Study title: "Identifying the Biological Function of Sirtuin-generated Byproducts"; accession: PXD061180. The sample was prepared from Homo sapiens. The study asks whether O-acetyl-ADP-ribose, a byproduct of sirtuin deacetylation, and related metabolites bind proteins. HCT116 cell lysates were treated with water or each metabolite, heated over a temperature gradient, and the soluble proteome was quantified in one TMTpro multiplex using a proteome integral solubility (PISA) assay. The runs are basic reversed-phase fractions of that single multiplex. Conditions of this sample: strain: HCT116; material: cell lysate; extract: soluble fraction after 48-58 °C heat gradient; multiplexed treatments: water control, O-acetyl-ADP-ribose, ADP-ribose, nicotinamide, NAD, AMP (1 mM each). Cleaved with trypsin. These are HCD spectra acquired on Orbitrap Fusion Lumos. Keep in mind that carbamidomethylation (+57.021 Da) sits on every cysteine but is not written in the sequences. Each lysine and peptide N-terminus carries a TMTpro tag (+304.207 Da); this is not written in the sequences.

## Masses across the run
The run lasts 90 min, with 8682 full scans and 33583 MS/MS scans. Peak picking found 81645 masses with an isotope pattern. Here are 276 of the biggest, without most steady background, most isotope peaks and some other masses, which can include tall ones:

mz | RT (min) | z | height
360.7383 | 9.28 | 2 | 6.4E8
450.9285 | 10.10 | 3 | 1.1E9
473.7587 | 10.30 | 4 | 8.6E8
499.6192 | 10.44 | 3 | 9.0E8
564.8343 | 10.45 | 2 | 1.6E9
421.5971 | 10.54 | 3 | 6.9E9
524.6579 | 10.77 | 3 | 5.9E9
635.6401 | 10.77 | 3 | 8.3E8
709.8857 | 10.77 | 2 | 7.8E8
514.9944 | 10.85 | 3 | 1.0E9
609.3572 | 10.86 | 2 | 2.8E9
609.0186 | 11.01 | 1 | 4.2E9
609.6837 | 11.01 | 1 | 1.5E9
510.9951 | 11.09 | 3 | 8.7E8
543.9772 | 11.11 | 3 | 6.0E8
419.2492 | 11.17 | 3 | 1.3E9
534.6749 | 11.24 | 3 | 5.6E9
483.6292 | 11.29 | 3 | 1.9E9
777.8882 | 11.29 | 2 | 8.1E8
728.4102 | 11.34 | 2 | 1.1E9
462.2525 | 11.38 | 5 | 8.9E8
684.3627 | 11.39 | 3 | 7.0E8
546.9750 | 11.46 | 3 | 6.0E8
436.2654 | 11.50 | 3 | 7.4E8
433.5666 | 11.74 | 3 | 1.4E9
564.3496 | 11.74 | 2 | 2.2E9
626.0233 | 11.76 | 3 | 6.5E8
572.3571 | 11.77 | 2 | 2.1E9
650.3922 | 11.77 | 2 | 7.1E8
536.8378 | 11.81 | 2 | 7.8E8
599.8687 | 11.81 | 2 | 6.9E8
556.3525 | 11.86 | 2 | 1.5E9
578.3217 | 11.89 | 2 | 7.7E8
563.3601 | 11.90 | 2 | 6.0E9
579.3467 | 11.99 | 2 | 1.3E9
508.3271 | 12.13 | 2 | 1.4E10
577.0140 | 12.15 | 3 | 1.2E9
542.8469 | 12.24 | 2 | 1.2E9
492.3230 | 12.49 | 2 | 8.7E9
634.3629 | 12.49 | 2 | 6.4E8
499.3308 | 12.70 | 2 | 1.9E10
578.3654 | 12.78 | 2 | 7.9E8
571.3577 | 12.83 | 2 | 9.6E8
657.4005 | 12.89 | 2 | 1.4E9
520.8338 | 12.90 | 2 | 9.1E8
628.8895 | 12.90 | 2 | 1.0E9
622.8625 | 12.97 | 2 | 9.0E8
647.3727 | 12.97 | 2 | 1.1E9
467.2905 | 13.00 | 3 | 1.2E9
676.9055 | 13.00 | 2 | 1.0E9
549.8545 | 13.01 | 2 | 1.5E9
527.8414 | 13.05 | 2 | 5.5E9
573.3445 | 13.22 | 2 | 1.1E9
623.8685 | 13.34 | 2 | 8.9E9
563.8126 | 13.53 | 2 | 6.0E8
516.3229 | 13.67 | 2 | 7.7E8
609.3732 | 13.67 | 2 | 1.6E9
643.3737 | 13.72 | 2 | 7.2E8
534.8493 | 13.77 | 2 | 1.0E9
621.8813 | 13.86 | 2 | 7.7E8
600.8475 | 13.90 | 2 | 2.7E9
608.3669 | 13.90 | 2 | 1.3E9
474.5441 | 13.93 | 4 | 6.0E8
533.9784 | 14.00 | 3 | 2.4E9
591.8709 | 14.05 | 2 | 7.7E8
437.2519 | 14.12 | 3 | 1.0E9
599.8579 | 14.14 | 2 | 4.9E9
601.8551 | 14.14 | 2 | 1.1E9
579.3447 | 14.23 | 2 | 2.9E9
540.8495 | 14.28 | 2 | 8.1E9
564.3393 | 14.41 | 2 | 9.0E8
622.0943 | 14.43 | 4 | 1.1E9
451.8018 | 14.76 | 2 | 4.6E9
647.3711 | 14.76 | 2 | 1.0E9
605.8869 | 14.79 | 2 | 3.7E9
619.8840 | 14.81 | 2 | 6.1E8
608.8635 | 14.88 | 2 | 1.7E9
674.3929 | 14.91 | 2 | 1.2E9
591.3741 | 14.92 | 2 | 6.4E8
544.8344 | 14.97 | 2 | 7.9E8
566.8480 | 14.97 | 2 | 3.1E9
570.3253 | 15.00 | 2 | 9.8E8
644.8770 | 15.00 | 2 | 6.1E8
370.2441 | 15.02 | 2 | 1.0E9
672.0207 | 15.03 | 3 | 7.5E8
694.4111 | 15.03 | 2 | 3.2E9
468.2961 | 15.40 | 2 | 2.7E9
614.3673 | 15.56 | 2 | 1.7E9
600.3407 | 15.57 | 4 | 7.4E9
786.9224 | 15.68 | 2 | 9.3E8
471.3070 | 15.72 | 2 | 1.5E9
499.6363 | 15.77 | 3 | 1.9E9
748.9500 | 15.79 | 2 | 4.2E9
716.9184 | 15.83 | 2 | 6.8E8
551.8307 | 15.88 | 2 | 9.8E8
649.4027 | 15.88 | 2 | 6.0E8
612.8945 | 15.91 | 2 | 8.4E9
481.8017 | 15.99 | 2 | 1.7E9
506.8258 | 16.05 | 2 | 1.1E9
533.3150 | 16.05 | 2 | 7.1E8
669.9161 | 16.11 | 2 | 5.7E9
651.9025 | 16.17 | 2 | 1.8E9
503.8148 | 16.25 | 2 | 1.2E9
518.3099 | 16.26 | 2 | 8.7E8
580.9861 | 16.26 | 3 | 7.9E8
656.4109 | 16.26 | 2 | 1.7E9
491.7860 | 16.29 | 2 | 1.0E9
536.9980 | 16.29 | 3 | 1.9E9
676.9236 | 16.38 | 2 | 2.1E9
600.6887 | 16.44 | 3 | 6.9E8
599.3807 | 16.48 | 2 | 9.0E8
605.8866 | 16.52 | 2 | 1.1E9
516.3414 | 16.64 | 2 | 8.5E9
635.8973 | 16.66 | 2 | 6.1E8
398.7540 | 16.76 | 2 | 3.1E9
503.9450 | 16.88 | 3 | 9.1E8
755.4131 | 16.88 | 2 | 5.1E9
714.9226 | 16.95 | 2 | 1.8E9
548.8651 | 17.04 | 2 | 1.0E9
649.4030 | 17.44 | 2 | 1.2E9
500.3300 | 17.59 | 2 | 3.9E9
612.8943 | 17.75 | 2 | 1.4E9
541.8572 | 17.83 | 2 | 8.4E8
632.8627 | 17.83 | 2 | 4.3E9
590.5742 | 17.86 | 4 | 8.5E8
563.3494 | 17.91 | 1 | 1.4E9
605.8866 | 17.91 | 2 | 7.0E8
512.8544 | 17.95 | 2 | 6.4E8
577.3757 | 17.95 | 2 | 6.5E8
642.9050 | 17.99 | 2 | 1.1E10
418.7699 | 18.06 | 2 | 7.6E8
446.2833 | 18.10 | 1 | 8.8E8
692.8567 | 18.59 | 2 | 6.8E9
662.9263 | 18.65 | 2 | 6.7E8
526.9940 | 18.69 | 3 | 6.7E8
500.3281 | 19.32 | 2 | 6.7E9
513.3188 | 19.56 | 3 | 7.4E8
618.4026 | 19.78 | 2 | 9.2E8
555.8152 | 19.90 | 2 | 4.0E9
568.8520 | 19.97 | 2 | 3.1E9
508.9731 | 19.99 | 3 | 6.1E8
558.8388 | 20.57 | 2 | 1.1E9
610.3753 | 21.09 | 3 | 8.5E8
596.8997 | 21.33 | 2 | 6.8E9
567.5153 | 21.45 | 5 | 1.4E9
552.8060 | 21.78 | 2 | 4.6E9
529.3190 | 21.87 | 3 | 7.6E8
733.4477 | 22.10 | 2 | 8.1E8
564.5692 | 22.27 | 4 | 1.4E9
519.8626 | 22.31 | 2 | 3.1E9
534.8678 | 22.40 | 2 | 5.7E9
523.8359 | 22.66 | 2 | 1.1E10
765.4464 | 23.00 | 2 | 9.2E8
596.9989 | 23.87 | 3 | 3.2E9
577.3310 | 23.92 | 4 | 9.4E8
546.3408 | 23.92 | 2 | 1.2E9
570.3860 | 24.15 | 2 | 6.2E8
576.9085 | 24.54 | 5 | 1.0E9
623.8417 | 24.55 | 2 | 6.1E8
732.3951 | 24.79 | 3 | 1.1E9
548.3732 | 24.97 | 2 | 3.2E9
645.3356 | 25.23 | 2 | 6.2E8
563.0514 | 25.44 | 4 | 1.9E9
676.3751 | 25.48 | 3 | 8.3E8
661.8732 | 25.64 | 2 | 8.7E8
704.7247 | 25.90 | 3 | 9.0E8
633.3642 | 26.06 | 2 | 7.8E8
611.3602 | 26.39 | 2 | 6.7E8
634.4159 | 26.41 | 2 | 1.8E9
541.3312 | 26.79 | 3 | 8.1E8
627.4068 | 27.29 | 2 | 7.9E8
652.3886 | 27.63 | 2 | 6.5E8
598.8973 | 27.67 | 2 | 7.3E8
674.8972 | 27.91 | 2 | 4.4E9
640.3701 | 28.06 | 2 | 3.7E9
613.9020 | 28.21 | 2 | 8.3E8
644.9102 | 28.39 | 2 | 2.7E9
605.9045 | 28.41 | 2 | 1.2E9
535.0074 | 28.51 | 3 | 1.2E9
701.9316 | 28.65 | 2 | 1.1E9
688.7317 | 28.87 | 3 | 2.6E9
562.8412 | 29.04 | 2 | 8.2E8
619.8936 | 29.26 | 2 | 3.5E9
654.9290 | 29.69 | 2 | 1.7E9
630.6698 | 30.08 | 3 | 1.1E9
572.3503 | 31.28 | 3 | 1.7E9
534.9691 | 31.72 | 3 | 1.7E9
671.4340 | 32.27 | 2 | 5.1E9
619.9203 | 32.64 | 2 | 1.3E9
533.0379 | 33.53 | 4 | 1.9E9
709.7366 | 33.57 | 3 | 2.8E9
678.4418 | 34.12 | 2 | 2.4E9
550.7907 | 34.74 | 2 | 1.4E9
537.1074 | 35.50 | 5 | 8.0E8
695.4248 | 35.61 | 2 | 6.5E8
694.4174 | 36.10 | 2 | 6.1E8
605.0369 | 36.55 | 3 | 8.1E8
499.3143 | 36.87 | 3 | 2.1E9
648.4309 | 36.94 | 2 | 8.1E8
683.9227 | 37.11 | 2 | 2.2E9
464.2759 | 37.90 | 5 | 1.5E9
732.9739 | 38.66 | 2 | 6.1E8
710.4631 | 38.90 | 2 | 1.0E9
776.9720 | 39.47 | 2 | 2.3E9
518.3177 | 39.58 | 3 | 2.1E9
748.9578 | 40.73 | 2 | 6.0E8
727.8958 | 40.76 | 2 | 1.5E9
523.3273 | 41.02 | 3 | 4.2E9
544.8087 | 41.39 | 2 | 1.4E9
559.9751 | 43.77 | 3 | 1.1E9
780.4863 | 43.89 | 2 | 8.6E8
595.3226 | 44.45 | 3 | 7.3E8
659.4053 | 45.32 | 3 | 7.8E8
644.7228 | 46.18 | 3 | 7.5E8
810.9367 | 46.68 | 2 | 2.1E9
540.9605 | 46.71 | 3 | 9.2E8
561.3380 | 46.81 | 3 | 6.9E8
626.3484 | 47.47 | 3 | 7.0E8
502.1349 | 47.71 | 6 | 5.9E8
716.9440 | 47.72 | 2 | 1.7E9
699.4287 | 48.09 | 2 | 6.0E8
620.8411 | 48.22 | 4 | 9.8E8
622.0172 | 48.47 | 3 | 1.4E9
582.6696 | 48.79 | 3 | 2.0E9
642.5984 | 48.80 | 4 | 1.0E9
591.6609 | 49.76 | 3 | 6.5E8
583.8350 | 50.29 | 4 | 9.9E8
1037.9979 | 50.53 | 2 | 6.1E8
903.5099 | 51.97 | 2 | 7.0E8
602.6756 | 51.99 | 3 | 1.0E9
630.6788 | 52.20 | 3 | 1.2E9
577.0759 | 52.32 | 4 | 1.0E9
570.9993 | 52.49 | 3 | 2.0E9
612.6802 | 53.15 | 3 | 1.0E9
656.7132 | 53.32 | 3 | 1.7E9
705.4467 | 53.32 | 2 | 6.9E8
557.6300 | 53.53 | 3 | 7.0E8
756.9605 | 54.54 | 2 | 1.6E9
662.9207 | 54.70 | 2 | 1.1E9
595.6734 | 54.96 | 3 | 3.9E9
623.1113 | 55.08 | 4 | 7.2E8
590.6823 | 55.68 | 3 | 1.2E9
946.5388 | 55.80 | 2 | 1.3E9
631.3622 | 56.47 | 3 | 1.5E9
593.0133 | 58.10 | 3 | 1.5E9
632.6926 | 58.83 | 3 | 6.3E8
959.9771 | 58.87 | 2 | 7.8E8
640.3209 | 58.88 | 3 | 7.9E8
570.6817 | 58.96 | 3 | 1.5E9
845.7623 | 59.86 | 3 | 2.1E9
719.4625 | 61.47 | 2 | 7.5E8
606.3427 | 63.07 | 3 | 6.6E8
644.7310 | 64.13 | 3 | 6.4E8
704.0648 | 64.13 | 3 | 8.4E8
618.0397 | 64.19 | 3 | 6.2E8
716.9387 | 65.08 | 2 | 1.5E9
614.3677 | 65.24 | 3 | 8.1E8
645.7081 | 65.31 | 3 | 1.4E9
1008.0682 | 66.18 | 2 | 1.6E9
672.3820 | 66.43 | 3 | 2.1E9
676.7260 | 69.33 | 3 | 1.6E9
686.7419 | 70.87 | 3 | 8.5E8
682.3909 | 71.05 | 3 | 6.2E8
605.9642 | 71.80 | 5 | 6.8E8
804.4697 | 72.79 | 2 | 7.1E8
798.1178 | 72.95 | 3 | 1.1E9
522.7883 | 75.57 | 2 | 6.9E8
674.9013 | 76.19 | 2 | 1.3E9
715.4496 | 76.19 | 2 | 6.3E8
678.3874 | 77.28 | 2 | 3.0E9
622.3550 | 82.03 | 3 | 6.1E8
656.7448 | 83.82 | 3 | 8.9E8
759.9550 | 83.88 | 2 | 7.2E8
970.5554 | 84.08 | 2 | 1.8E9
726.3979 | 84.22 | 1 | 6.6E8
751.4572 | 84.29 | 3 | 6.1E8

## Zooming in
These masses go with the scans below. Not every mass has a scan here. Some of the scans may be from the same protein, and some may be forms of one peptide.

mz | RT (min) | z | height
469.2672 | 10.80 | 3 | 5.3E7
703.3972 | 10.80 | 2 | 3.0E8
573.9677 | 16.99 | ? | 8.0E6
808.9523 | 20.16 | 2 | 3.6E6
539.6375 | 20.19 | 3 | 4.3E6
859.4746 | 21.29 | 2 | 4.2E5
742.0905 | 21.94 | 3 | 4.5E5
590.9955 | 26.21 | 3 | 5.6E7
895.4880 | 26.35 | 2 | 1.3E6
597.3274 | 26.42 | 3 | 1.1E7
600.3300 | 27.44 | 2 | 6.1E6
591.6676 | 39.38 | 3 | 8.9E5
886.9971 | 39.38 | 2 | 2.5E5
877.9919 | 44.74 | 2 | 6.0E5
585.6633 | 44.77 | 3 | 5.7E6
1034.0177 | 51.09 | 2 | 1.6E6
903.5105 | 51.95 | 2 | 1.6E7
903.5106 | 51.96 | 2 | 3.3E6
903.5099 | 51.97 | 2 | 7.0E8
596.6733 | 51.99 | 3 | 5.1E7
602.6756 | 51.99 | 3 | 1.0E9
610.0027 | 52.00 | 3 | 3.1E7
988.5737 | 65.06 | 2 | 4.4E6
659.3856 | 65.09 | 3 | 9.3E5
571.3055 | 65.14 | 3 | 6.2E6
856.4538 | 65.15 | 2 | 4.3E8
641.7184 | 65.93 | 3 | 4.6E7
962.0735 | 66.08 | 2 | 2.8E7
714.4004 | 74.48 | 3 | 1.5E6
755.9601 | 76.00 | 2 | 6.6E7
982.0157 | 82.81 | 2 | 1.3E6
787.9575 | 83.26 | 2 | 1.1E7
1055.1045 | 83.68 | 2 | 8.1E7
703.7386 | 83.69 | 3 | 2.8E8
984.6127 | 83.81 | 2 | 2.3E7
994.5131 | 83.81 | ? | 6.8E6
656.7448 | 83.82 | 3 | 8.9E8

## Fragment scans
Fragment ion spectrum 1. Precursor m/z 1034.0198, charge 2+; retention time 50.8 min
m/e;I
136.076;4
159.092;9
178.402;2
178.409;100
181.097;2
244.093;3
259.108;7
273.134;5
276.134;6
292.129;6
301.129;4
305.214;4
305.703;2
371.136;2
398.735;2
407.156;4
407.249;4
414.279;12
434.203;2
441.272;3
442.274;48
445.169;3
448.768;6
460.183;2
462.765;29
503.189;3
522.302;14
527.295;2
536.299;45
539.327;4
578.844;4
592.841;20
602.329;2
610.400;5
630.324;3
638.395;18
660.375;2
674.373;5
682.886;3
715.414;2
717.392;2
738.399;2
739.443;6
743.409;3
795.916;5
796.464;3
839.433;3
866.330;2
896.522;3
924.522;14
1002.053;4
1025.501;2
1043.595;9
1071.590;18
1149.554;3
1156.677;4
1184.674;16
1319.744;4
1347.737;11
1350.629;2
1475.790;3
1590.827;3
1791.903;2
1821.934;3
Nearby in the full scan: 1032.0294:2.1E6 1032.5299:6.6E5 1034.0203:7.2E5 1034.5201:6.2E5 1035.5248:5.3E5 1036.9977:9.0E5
Peptide candidates:
#1 HPVTGQFLYQDSNWA, 0.99
Assignments:
276.134 y2
442.274 b1
539.327 b2
638.395 b3
739.443 b4
796.464 b5
924.522 b6
1071.590 b7
536.299 b7++
1184.674 b8
592.841 b8++
1347.737 b9
674.373 b9++
1475.790 b10
738.399 b10++
1590.827 b11
795.916 b11++
839.433 b12++
1791.903 b13
460.183 y4-NH3
866.330 y7-NH3
527.295 b7-H2O++
414.279 a1
610.400 a3
896.522 a6
1043.595 a7
1156.677 a8
1319.744 a9
1025.501 prec-NH3++
244.093 internal-QD
273.134 internal-NW-CO
292.129 internal-YQ
301.129 internal-NW
407.156 internal-YQD
434.203 internal-TGQF
445.169 internal-QDSN
503.189 internal-DSNW
630.324 internal-PVTGQF
136.076 imm. Y
159.092 imm. W
305.214 cleaved tag

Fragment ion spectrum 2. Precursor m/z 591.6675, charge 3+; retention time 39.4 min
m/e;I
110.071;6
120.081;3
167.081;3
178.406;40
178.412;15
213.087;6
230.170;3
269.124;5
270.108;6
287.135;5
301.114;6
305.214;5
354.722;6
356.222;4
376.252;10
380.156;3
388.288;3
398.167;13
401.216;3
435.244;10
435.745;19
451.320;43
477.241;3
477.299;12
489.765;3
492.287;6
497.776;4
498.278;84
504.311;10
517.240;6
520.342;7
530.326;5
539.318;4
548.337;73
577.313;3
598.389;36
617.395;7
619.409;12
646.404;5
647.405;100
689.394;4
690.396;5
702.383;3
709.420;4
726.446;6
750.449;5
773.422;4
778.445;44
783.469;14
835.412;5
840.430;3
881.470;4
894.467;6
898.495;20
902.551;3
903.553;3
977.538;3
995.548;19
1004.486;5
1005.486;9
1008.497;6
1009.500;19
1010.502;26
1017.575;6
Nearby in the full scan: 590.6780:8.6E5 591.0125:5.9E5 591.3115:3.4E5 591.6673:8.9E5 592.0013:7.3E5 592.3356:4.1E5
Peptide candidates:
#1 ATAVMPDGQFK, 0.99
Assignments:
451.320 y1
598.389 y2
726.446 y3
783.469 y4
898.495 y5
995.548 y6
498.278 y6++
376.252 b1
477.299 b2
548.337 b3
647.405 b4
778.445 b5
709.420 y3-NH3
881.470 y5-NH3
977.538 y6-H2O
489.765 y6-NH3++
530.326 b3-H2O
520.342 a3
619.409 a4
750.449 a5
213.087 internal-PD
270.108 internal-PDG
301.114 internal-DGQ
398.167 internal-PDGQ
120.081 imm. F
305.214 cleaved tag

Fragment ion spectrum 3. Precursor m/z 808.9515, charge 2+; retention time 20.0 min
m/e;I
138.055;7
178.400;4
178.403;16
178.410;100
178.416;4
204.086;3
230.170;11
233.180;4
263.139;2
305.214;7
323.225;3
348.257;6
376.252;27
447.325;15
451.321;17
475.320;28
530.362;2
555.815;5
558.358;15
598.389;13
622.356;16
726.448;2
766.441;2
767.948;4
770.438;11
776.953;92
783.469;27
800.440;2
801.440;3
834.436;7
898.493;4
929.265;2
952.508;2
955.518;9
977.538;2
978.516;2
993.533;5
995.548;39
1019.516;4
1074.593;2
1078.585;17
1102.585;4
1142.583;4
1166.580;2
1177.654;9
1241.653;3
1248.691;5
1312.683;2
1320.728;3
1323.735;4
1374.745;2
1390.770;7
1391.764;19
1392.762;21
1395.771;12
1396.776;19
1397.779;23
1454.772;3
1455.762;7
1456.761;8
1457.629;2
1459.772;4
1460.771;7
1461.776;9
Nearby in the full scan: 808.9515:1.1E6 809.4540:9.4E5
Relative to scan 2, the neutral mass is about 156.09 Da lighter. Recurring here: that scan's b1, y1, y2, y3, y4, y5 and y6. Shifted by that mass: that scan's b5 to 622.356 (b3 here).
Peptide candidates:
#1 AVM(ox)PDGQFK, 0.99
Assignments:
451.321 y1
598.389 y2
726.448 y3
783.469 y4
898.493 y5
995.548 y6
1142.583 y7
1241.653 y8
376.252 b1
475.320 b2
622.356 b3
834.436 b5
1019.516 b7
1166.580 b8
766.441 y4-NH3
977.538 y6-H2O
978.516 y6-NH3
1078.585 y7-CH4SO
1177.654 y8-CH4SO
558.358 b3-CH4SO
770.438 b5-CH4SO
955.518 b7-CH4SO
1102.585 b8-CH4SO
348.257 a1
447.325 a2
776.953 prec-CH4SO++
800.440 prec-NH3++
305.214 cleaved tag

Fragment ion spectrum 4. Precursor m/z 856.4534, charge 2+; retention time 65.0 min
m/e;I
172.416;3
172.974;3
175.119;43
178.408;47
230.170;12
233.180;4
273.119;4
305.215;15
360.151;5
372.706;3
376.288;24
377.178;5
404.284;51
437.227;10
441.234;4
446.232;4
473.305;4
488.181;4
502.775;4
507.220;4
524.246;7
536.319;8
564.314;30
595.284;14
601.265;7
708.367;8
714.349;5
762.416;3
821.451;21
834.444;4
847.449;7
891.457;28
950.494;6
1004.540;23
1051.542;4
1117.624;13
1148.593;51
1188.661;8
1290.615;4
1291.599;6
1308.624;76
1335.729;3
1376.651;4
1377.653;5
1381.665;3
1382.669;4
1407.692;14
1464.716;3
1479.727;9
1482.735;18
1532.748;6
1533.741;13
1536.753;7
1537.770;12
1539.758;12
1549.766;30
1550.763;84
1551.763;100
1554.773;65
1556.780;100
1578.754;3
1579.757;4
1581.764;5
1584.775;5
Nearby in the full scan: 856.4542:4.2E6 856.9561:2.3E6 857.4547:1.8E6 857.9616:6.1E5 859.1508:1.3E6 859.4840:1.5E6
Peptide candidates:
#1 VCPTEIIAFSDR, 0.99
Assignments:
175.119 y1
377.178 y3
524.246 y4
595.284 y5
708.367 y6
821.451 y7
950.494 y8
1051.542 y9
1148.593 y10
1308.624 y11
404.284 b1
564.314 b2
762.416 b4
891.457 b5
1004.540 b6
1117.624 b7
1188.661 b8
1335.729 b9
273.119 y2-NH3
360.151 y3-NH3
507.220 y4-NH3
1290.615 y11-H2O
1291.599 y11-NH3
376.288 a1
536.319 a2
847.449 prec-H2O++
441.234 internal-PTEI
488.181 internal-CPTE
305.215 cleaved tag

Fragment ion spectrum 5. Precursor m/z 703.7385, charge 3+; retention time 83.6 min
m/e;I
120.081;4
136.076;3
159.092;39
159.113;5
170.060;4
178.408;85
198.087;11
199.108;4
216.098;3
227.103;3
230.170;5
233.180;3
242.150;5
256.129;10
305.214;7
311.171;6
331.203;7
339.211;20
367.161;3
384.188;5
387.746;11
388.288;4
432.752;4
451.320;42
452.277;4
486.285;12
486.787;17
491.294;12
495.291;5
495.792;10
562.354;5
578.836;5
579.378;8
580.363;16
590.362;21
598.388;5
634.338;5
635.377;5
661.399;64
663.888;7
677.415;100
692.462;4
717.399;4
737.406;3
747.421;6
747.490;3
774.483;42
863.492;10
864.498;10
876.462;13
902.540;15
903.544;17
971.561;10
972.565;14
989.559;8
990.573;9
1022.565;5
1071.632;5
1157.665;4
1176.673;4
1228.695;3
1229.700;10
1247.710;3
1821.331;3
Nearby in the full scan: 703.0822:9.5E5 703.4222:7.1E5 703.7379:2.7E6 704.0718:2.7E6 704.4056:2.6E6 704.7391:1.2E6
Peptide candidates:
#1 WVAIQSVSAWPEK, 0.99
Assignments:
451.320 y1
580.363 y2
677.415 y3
339.211 y3++
863.492 y4
491.294 b1
590.362 b2
661.399 b3
774.483 b4
902.540 b5
562.354 y2-H2O
971.561 b6-H2O
1157.665 b8-H2O
1228.695 b9-H2O
198.087 internal-QS-H2O
199.108 internal-PE-CO
216.098 internal-QS
227.103 internal-PE
242.150 internal-IQ
159.092 imm. W
305.214 cleaved tag
864.498 y4 M+1
903.544 b5 M+1

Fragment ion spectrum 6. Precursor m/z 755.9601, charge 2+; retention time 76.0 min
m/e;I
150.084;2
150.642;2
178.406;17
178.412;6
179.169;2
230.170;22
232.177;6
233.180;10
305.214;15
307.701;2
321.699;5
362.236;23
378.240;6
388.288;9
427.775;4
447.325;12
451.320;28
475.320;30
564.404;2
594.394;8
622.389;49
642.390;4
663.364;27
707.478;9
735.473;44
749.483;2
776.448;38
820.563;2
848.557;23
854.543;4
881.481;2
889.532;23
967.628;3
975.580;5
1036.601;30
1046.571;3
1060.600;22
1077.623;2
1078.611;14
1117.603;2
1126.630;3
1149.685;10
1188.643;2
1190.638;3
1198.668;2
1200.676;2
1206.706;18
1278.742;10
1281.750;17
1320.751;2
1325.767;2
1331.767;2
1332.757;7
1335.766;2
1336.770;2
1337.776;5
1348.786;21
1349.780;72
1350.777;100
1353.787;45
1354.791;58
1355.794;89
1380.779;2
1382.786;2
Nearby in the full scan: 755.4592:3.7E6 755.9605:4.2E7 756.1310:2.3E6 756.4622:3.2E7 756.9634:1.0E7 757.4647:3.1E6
Peptide candidates:
#1 GLFIID(-h2o)DK, 0.45
#2 GLFIIDD(-h2o)K, 0.45
Assignments for the first candidate:
451.320 y1
663.364 y3
776.448 y4
889.532 y5
1036.601 y6
1149.685 y7
362.236 b1
475.320 b2
622.389 b3
735.473 b4
848.557 b5
1060.600 b7
447.325 a2
594.394 a3
707.478 a4
820.563 a5
305.214 cleaved tag

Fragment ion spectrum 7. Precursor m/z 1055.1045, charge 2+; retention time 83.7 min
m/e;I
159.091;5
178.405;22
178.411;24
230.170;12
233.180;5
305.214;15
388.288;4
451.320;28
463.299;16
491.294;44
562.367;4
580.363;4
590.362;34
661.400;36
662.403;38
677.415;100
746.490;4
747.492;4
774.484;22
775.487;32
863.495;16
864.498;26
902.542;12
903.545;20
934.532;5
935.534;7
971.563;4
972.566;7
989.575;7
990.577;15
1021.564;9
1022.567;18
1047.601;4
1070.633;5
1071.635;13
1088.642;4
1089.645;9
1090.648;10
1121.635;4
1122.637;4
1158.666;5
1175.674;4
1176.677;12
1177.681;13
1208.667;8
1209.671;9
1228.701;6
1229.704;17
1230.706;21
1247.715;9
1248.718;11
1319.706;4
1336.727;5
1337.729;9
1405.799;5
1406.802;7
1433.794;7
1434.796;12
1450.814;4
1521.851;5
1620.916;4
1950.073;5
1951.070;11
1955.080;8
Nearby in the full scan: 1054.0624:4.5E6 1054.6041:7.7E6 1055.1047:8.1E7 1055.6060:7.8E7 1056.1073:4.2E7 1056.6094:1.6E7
The same neutral mass as scan 5, in a different charge state and at about the same time. The peaks in common include that scan's b2, b3, b4, b5, y1, y2, y3 and y4.
Peptide candidates:
#1 WVAIQSVSAWPEK, 0.99
Assignments:
451.320 y1
580.363 y2
677.415 y3
863.495 y4
934.532 y5
1021.564 y6
491.294 b1
590.362 b2
661.400 b3
774.484 b4
902.542 b5
989.575 b6
1088.642 b7
1175.674 b8
971.563 b6-H2O
1070.633 b7-H2O
1228.701 b9-H2O
463.299 a1
562.367 a2
746.490 a4
159.091 imm. W
305.214 cleaved tag

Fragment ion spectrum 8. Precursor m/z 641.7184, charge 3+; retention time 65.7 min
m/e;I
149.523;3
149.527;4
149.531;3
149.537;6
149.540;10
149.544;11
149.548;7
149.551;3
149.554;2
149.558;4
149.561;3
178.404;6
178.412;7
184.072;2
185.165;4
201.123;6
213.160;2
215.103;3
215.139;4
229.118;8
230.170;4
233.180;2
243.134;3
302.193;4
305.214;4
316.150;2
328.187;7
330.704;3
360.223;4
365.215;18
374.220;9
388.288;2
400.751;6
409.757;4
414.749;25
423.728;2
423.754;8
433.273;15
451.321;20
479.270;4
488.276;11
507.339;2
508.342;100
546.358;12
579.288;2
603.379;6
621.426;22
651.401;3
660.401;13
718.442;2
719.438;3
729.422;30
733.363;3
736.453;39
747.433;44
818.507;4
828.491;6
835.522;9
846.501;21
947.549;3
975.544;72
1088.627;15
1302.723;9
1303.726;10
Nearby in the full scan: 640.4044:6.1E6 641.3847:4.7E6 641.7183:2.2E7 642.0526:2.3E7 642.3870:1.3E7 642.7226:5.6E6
Peptide candidates:
#1 QLGGSVELVDIGK, 0.99
Assignments:
451.321 y1
508.342 y2
621.426 y3
736.453 y4
835.522 y5
433.273 b1
546.358 b2
603.379 b3
660.401 b4
747.433 b5
846.501 b6
975.544 b7
1088.627 b8
1302.723 b10
718.442 y4-H2O
729.422 b5-H2O
828.491 b6-H2O
719.438 a5
818.507 a6
947.549 a7
185.165 internal-LV-CO
201.123 internal-VE-CO
213.160 internal-LV
215.103 internal-VD
215.139 internal-EL-CO
229.118 internal-VE
243.134 internal-EL
316.150 internal-SVE
328.187 internal-LVD
305.214 cleaved tag
1303.726 b10 M+1

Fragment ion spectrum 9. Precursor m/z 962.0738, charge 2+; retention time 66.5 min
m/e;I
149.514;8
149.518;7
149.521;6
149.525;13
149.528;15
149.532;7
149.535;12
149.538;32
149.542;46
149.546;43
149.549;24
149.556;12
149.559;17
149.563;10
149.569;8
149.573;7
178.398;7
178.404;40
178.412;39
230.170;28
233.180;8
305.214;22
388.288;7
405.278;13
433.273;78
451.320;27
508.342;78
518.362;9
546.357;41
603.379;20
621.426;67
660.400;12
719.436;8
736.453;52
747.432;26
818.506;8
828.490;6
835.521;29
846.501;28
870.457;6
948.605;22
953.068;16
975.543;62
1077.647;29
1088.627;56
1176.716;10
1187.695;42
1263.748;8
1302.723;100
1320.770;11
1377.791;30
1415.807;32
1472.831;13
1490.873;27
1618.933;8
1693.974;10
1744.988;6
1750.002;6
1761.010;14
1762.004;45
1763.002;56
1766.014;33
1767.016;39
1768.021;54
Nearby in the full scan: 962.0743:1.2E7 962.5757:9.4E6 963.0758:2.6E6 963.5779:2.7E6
The same neutral mass as scan 8, at another charge. Recurring here: that scan's b7, b8, b10, y1, y2, y3, y4 and y5.
Peptide candidates:
#1 QLGGSVELVDIGK, 0.99
Assignments:
451.320 y1
508.342 y2
621.426 y3
736.453 y4
835.521 y5
948.605 y6
1077.647 y7
1176.716 y8
1263.748 y9
1320.770 y10
1377.791 y11
1490.873 y12
433.273 b1
546.357 b2
603.379 b3
660.400 b4
747.432 b5
846.501 b6
975.543 b7
1088.627 b8
1187.695 b9
1302.723 b10
1415.807 b11
1472.831 b12
828.490 b6-H2O
405.278 a1
518.362 a2
719.436 a5
818.506 a6
953.068 prec-H2O++
305.214 cleaved tag

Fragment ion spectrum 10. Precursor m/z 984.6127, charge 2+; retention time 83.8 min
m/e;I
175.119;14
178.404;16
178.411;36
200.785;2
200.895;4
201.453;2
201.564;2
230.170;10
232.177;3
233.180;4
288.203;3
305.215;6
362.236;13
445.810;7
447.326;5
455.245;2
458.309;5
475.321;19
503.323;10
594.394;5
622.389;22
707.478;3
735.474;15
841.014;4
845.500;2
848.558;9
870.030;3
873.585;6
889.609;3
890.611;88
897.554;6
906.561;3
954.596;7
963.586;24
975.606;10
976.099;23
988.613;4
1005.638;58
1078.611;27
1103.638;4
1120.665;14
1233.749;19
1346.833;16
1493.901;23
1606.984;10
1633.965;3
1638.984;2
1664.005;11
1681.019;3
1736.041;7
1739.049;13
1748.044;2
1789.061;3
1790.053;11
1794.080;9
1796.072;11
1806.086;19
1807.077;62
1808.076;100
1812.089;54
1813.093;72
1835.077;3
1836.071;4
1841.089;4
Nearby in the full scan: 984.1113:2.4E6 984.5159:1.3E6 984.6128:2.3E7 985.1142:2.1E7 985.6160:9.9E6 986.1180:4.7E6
Peptide candidates:
#1 GLFIIDDKGILR, 0.99
Assignments:
175.119 y1
288.203 y2
458.309 y4
890.611 y5
1005.638 y6
503.323 y6++
1120.665 y7
1233.749 y8
1346.833 y9
1493.901 y10
1606.984 y11
362.236 b1
475.321 b2
622.389 b3
735.474 b4
848.558 b5
963.586 b6
1078.611 b7
1681.019 b10
841.014 b10++
897.554 b11++
873.585 y5-NH3
988.613 y6-NH3
1103.638 y7-NH3
1664.005 b10-NH3
447.326 a2
594.394 a3
707.478 a4
975.606 prec-H2O++
976.099 prec-NH3++
305.215 cleaved tag

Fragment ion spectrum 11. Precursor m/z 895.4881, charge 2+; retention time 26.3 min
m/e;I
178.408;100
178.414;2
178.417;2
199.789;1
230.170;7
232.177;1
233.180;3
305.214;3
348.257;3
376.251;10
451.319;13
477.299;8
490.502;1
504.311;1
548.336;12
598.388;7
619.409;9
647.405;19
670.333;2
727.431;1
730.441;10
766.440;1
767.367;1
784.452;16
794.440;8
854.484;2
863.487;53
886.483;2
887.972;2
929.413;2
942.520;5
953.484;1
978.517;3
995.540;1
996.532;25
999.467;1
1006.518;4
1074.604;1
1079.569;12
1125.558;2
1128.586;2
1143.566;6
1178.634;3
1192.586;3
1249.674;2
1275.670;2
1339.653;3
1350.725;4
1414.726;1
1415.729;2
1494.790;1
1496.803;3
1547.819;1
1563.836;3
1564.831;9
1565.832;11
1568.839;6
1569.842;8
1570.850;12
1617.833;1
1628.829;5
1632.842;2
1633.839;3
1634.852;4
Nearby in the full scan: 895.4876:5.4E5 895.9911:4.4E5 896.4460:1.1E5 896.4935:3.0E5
Against scan 2, this peptide measures about 16.98 Da heavier. Recurring here: that scan's b1, b2, b3, b4, y1 and y2.
Peptide candidates:
#1 ATAVM(ox)PDGQ(deam)FK, 0.99
Assignments:
451.319 y1
598.388 y2
727.431 y3
784.452 y4
996.532 y6
1143.566 y7
1414.726 y10
376.251 b1
477.299 b2
548.336 b3
647.405 b4
794.440 b5
1006.518 b7
1192.586 b9
1339.653 b10
766.440 y4-H2O
978.517 y6-H2O
1079.569 y7-CH4SO
1125.558 y7-H2O
1178.634 y8-CH4SO
1249.674 y9-CH4SO
1350.725 y10-CH4SO
730.441 b5-CH4SO
942.520 b7-CH4SO
1128.586 b9-CH4SO
348.257 a1
619.409 a4
863.487 prec-CH4SO++
886.483 prec-H2O++
305.214 cleaved tag
1415.729 y10 M+1

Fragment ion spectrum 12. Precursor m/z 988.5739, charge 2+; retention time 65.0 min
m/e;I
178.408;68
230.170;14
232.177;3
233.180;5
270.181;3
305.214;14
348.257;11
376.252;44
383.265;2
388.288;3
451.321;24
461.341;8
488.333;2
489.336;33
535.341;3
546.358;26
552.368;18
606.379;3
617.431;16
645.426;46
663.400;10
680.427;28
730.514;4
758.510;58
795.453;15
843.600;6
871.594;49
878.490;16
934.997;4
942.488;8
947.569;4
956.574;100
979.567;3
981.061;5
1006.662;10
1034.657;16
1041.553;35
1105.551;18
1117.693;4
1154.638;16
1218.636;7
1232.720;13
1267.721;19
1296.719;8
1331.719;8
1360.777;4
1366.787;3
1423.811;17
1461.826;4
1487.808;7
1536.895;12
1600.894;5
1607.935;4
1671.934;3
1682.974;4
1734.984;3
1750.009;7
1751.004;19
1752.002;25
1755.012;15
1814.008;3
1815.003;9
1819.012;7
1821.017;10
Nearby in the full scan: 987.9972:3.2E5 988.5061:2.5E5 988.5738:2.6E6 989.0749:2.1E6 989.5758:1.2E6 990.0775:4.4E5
Peptide candidates:
#1 AIGVLIYM(ox)DQTK, 0.99
Assignments:
451.321 y1
552.368 y2
680.427 y3
795.453 y4
942.488 y5
1105.551 y6
1218.636 y7
1331.719 y8
1487.808 y10
1600.894 y11
376.252 b1
489.336 b2
546.358 b3
645.426 b4
758.510 b5
871.594 b6
1034.657 b7
1296.719 b9
535.341 y2-NH3
663.400 y3-NH3
878.490 y5-CH4SO
1041.553 y6-CH4SO
1154.638 y7-CH4SO
1267.721 y8-CH4SO
1366.787 y9-CH4SO
1423.811 y10-CH4SO
1536.895 y11-CH4SO
1117.693 b8-CH4SO
1232.720 b9-CH4SO
1360.777 b10-CH4SO
1461.826 b11-CH4SO
348.257 a1
461.341 a2
617.431 a4
730.514 a5
843.600 a6
1006.662 a7
956.574 prec-CH4SO++
979.567 prec-H2O++
270.181 internal-IGV
383.265 internal-IGVL
305.214 cleaved tag

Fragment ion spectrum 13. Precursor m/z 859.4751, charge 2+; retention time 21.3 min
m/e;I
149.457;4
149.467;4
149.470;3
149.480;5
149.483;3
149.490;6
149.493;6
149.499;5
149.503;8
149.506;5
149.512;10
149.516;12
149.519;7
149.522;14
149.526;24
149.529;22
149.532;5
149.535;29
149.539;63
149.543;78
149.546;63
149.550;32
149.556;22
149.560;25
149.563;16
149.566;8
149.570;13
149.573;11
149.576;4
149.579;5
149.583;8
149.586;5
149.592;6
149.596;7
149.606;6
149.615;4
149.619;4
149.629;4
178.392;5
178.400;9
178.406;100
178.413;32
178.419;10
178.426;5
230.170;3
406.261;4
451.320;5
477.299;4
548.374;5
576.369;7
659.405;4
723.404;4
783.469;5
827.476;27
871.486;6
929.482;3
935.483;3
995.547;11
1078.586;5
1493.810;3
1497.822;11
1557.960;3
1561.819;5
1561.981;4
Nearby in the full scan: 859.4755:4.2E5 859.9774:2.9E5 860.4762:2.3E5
Relative to scan 3, this peptide measures about 101.05 Da heavier. The peaks in common include that scan's y1, y4 and y6. Moved by the same mass: scan 3's b1 to 477.299 (b2 here), b2 to 576.369 (b3 here), b3 to 723.404 (b4 here), b5 to 935.483 (b6 here).
Peptide candidates:
#1 TAVM(ox)PDGQFK, 0.70
Assignments:
451.320 y1
783.469 y4
995.547 y6
406.261 b1
477.299 b2
576.369 b3
723.404 b4
935.483 b6
1078.586 y7-CH4SO
659.405 b4-CH4SO
871.486 b6-CH4SO
548.374 a3
827.476 prec-CH4SO++

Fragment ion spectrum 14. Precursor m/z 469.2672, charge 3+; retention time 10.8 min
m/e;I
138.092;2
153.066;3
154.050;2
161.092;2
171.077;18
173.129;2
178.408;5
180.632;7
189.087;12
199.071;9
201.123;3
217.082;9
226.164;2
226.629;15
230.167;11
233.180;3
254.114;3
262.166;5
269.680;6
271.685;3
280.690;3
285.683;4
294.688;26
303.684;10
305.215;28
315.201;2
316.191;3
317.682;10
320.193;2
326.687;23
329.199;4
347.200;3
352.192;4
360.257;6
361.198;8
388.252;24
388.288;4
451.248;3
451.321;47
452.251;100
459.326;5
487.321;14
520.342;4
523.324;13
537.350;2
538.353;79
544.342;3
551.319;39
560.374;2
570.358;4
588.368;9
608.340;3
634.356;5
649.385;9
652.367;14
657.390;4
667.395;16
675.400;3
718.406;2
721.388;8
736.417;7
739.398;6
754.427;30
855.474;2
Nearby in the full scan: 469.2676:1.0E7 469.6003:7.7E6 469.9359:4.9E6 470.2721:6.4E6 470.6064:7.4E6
Peptide candidates:
#1 M(ox)VTSESK, 0.99
Assignments:
451.321 y1
226.164 y1++
538.353 y2
269.680 y2++
667.395 y3
754.427 y4
855.474 y5
452.251 b1
551.319 b2
652.367 b3
739.398 b4
520.342 y2-H2O
649.385 y3-H2O
736.417 y4-H2O
487.321 b2-CH4SO
588.368 b3-CH4SO
634.356 b3-H2O
675.400 b4-CH4SO
721.388 b4-H2O
523.324 a2
161.092 internal-TS-CO
171.077 internal-TS-H2O
173.129 internal-VT-CO
189.087 internal-TS
199.071 internal-SE-H2O
201.123 internal-VT
217.082 internal-SE
305.215 cleaved tag

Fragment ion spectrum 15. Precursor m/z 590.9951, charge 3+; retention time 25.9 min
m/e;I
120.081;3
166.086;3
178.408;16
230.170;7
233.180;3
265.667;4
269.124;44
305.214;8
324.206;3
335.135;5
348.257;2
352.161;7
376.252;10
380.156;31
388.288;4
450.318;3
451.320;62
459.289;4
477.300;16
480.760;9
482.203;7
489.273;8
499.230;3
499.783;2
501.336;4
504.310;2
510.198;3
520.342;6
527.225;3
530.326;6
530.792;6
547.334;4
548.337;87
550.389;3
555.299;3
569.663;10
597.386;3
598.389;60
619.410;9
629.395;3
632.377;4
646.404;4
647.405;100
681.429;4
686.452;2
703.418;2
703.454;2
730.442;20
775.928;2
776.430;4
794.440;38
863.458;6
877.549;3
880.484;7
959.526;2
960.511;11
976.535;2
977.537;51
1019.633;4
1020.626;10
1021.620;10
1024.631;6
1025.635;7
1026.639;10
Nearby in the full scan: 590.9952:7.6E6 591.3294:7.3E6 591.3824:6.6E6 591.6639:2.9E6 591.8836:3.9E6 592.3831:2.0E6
Relative to scan 2, the neutral mass is about 2.02 Da lighter. Shared peaks include that scan's b1, b2, b3, b4, y1 and y2.
Peptide candidates:
#1 ATAVM(ox)PD(-h2o)GQFK, 0.85
Assignments:
451.320 y1
598.389 y2
880.484 y5
977.537 y6
489.273 y6++
376.252 b1
477.300 b2
548.337 b3
647.405 b4
794.440 b5
863.458 y5-NH3
959.526 y6-H2O
960.511 y6-NH3
480.760 y6-NH3++
459.289 b2-H2O
530.326 b3-H2O
629.395 b4-H2O
730.442 b5-CH4SO
776.430 b5-H2O
348.257 a1
520.342 a3
619.410 a4
569.663 prec-CH4SO+++
380.156 internal-PD(-h2o)GQ
527.225 internal-PD(-h2o)GQF
120.081 imm. F
305.214 cleaved tag

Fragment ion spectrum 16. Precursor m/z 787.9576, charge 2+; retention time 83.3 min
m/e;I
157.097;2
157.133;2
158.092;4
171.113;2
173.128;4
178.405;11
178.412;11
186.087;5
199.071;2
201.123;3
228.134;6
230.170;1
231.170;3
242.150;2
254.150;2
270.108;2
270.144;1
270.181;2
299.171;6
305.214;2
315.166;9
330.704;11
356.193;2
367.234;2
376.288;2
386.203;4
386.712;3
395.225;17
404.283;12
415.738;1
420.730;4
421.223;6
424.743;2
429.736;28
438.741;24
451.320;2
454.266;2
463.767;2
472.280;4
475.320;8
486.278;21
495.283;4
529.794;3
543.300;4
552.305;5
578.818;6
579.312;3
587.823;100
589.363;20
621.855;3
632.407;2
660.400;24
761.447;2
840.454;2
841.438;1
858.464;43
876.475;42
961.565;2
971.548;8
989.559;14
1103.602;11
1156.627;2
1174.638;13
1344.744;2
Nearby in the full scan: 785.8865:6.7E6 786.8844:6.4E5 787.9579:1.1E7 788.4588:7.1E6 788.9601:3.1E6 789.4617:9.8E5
Peptide candidates:
#1 VANAESLNAIGVL, 0.99
Assignments:
231.170 y2
404.283 b1
475.320 b2
589.363 b3
660.400 b4
876.475 b6
989.559 b7
1103.602 b8
1174.638 b9
1344.744 b11
270.181 y3-H2O
858.464 b6-H2O
971.548 b7-H2O
1156.627 b9-H2O
376.288 a1
632.407 a4
961.565 a7
242.150 internal-AIG
299.171 internal-LNA
315.166 internal-SLN
356.193 internal-NAIG
386.203 internal-SLNA
305.214 cleaved tag

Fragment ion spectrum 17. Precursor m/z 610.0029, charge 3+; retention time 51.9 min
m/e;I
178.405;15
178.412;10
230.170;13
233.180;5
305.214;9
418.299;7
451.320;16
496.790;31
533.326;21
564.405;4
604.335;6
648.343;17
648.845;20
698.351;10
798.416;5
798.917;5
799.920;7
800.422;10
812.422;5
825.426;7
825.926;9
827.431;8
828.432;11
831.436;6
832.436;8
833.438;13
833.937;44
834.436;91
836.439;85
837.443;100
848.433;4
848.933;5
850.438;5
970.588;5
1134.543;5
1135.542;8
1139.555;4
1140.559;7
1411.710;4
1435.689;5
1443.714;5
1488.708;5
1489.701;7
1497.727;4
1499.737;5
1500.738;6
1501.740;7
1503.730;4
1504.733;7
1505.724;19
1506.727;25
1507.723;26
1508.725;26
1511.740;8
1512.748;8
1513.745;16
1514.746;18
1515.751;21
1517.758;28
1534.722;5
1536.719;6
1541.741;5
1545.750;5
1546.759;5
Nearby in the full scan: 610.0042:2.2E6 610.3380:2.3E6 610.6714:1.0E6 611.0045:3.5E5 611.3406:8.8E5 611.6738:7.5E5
Peptide candidates:
#1 LDSTDFTGTIK, carrying a sodium ion in place of a proton (+21.982 Da) at an undetermined site, 0.40
Assignments:
451.320 y1
564.405 y2
970.588 y6
648.343 y9++
418.299 b1
533.326 b2
604.335 prec-NH3+++
305.214 cleaved tag
648.845 y9++ M+1

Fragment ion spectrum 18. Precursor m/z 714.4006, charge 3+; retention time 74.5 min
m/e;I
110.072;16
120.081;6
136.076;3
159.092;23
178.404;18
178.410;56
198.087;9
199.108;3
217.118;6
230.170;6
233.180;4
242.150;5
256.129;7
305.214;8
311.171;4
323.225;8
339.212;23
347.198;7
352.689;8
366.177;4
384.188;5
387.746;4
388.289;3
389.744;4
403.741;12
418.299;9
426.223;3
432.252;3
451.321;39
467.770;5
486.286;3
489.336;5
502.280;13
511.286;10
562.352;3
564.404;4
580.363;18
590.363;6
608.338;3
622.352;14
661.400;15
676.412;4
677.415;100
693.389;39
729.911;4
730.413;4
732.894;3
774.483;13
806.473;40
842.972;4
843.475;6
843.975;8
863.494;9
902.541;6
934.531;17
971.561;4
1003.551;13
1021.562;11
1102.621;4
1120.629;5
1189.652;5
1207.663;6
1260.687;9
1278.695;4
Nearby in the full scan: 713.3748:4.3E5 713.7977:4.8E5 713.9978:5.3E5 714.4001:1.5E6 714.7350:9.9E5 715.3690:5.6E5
Peptide candidates: none found

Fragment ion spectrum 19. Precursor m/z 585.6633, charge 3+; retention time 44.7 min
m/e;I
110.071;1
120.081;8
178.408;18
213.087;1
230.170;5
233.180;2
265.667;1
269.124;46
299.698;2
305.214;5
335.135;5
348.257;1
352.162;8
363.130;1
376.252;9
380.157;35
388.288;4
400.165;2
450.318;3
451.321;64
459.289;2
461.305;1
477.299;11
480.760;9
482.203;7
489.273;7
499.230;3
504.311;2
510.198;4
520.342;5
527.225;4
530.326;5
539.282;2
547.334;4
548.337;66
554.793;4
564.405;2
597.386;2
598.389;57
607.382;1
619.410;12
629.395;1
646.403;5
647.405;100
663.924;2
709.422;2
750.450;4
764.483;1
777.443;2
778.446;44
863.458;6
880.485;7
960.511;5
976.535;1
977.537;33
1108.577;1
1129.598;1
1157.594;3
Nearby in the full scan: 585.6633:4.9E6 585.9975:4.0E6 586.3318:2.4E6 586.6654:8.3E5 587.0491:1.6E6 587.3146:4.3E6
Against scan 15, this peptide measures about 16.00 Da lighter. Recurring here: scan 15's b2, b3, b4, y1, y2, y5, y6 and y6++. Moved by the same mass: scan 15's b5 to 778.446.
Peptide candidates:
#1 ATAVMPD(-h2o)GQFK, 0.90
Assignments:
451.321 y1
598.389 y2
299.698 y2++
880.485 y5
977.537 y6
489.273 y6++
1108.577 y7
554.793 y7++
376.252 b1
477.299 b2
548.337 b3
647.405 b4
778.446 b5
1157.594 b9
709.422 y3-NH3
863.458 y5-NH3
960.511 y6-NH3
480.760 y6-NH3++
459.289 b2-H2O
530.326 b3-H2O
629.395 b4-H2O
348.257 a1
520.342 a3
619.410 a4
750.450 a5
1129.598 a9
380.157 internal-PD(-h2o)GQ
527.225 internal-PD(-h2o)GQF
120.081 imm. F
305.214 cleaved tag

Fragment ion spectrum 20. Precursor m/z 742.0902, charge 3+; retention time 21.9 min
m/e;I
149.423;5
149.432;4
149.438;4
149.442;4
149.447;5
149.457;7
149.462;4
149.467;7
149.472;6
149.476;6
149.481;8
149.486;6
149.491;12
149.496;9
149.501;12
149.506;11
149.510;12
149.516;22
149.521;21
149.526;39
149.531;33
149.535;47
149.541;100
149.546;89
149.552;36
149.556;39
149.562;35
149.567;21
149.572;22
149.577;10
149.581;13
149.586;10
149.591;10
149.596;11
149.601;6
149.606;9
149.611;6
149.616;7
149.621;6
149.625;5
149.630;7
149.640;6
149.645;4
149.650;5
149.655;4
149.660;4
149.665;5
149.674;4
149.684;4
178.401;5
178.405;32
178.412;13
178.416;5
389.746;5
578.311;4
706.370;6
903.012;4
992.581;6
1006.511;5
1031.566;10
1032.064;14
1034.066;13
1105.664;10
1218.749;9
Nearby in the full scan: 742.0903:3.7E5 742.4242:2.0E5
Peptide candidates:
#1 DSAQNSVIIVDKNGR, 0.90
Assignments:
389.746 y4++
992.581 y6
1105.664 y7
1218.749 y8
903.012 y14++
578.311 b3
706.370 b4
1006.511 b7

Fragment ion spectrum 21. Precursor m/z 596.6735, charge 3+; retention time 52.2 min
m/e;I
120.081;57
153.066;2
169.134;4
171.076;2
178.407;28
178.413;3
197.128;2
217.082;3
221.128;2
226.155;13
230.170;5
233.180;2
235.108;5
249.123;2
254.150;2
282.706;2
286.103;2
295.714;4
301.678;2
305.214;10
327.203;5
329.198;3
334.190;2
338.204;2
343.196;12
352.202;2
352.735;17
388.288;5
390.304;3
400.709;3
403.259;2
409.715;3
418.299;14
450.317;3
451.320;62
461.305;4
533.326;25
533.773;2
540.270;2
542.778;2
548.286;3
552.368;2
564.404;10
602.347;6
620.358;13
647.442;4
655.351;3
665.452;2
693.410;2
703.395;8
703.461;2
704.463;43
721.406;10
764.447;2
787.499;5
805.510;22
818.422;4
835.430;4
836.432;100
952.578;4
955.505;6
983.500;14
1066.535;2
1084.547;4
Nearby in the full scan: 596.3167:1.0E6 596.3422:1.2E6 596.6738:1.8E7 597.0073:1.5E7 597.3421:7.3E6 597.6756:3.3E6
Peptide candidates:
#1 LDSTDFTGT(-h2o)IK, 0.80
Assignments:
451.320 y1
564.404 y2
282.706 y2++
647.442 y3
704.463 y4
352.735 y4++
805.510 y5
403.259 y5++
952.578 y6
418.299 b1
533.326 b2
620.358 b3
721.406 b4
836.432 b5
983.500 b6
1084.547 b7
787.499 y5-H2O
602.347 b3-H2O
703.395 b4-H2O
818.422 b5-H2O
1066.535 b7-H2O
390.304 a1
693.410 a4
955.505 a6
169.134 internal-T(-h2o)I-CO
197.128 internal-T(-h2o)I
217.082 internal-TD
221.128 internal-FT-CO
249.123 internal-FT
254.150 internal-GT(-h2o)I
120.081 imm. F
305.214 cleaved tag

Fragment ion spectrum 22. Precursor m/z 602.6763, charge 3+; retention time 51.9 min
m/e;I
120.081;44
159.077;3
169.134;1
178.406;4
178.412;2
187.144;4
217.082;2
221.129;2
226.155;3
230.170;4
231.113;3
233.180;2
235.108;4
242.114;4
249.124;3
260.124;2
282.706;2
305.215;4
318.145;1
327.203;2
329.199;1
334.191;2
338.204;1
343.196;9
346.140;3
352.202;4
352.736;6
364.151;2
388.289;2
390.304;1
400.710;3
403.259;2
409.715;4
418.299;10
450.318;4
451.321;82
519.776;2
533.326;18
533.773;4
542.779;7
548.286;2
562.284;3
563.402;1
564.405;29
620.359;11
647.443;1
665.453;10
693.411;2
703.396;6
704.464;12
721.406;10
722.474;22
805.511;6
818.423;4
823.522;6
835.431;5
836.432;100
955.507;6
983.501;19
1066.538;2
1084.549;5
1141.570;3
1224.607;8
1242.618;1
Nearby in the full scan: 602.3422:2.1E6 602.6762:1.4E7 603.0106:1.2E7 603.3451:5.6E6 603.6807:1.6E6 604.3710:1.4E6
Peptide candidates:
#1 LDSTDFTGTIK, 0.99
Assignments:
451.321 y1
564.405 y2
282.706 y2++
665.453 y3
722.474 y4
823.522 y5
418.299 b1
533.326 b2
620.359 b3
721.406 b4
836.432 b5
983.501 b6
1084.549 b7
1141.570 b8
1242.618 b9
647.443 y3-H2O
704.464 y4-H2O
352.736 y4-H2O++
805.511 y5-H2O
403.259 y5-H2O++
703.396 b4-H2O
818.423 b5-H2O
1066.538 b7-H2O
1224.607 b9-H2O
390.304 a1
693.411 a4
955.507 a6
159.077 internal-TG
217.082 internal-TD
221.129 internal-FT-CO
231.113 internal-FT-H2O
242.114 internal-TGT-H2O
249.124 internal-FT
260.124 internal-TGT
346.140 internal-TDF-H2O
364.151 internal-TDF
120.081 imm. F
305.215 cleaved tag

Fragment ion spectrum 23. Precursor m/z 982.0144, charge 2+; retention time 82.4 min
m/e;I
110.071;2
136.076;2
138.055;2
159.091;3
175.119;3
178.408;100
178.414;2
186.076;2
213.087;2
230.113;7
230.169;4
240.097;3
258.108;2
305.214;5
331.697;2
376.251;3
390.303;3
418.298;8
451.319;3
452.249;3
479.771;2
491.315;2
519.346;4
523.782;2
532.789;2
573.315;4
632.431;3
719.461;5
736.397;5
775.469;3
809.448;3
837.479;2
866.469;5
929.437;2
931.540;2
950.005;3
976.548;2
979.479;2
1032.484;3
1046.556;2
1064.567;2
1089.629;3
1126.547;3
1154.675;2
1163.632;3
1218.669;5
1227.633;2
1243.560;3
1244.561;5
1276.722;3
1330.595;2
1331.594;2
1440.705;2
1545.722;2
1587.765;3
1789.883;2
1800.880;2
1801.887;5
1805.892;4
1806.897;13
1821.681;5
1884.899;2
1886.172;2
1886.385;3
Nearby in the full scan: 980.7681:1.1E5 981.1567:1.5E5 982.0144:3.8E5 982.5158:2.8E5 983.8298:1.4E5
Peptide candidates:
#1 AFSNLFGGEPLSYTR, 0.75
Assignments:
175.119 y1
736.397 y6
979.479 y9
1126.547 y10
1440.705 y13
1587.765 y14
376.251 b1
837.479 b5
1227.633 b9
136.076 imm. Y
305.214 cleaved tag

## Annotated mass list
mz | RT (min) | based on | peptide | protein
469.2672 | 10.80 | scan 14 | M(ox)VTSESK | TFRC
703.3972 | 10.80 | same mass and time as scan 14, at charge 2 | M(ox)VTSESK | TFRC
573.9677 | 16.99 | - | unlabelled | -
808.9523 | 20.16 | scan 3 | AVM(ox)PDGQFK | PRDX1
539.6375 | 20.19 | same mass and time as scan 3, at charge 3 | AVM(ox)PDGQFK | PRDX1
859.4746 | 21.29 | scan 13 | TAVM(ox)PDGQFK (uncertain) | PRDX1, if the peptide is right
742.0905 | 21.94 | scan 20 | DSAQNSVIIVDKNGR | TFRC
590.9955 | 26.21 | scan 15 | ATAVM(ox)PD(-h2o)GQFK | PRDX1
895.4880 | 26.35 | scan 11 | ATAVM(ox)PDGQ(deam)FK | PRDX1
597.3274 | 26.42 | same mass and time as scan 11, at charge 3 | ATAVM(ox)PDGQ(deam)FK | PRDX1
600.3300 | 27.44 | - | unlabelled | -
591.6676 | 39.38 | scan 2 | ATAVMPDGQFK | PRDX1
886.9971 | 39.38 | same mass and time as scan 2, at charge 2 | ATAVMPDGQFK | PRDX1
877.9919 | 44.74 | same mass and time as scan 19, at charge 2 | ATAVMPD(-h2o)GQFK | PRDX1
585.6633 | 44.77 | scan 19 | ATAVMPD(-h2o)GQFK | PRDX1
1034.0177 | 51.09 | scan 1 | HPVTGQFLYQDSNWA | TFRC
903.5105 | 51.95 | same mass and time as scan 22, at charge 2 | LDSTDFTGTIK | TFRC
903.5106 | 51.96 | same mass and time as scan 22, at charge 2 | LDSTDFTGTIK | TFRC
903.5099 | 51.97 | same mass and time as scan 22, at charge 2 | LDSTDFTGTIK | TFRC
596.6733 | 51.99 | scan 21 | LDSTDFTGT(-h2o)IK (uncertain) | TFRC, if the peptide is right
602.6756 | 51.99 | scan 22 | LDSTDFTGTIK | TFRC
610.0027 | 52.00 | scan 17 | LDSTDFTGTIK with a sodium ion in place of a proton (+21.982 Da) (unlocalised) (only a guess) | TFRC, if the peptide is right
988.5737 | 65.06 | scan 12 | AIGVLIYM(ox)DQTK | TFRC
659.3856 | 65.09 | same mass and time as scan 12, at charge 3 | AIGVLIYM(ox)DQTK | TFRC
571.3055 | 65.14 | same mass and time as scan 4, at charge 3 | VCPTEIIAFSDR | PRDX1
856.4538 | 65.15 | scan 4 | VCPTEIIAFSDR | PRDX1
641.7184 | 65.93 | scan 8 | QLGGSVELVDIGK | CNDP2
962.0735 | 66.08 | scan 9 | QLGGSVELVDIGK | CNDP2
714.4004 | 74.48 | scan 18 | unlabelled | -
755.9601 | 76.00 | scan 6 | GLFIID(-h2o)DK (site uncertain) | PRDX1 (or a close relative)
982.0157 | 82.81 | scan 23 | AFSNLFGGEPLSYTR (uncertain) | TFRC, if the peptide is right
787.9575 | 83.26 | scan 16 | VANAESLNAIGVL | TFRC
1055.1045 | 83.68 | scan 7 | WVAIQSVSAWPEK | CNDP2
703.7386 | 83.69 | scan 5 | WVAIQSVSAWPEK | CNDP2
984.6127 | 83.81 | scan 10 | GLFIIDDKGILR | PRDX1 (or a close relative)
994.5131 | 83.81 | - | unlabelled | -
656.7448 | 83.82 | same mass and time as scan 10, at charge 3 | GLFIIDDKGILR | PRDX1 (or a close relative)

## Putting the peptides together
- Scans 1, 12, 14, 16, 20 and 22: 6 peptides of Transferrin receptor protein 1 (TFRC, P02786). These scans cover residues 135-145, 194-208, 268-287, 365-371 and 515-529 of its 760 residues. Scans 17, 21 and 23 may belong here too.
- Scans 2, 3, 4, 6, 10, 11, 15 and 19: 5 peptides of Peroxiredoxin-1 (PRDX1, Q06830). These scans cover residues 17-27, 51-62 and 129-140 of its 199 residues. 2 of the peptides could also come from a close relative. Scan 13 may belong here too.
- Scans 5, 7, 8 and 9: 2 peptides of Cytosolic non-specific dipeptidase (CNDP2, Q96KP4). These scans cover residues 25-37 and 54-66 of its 475 residues.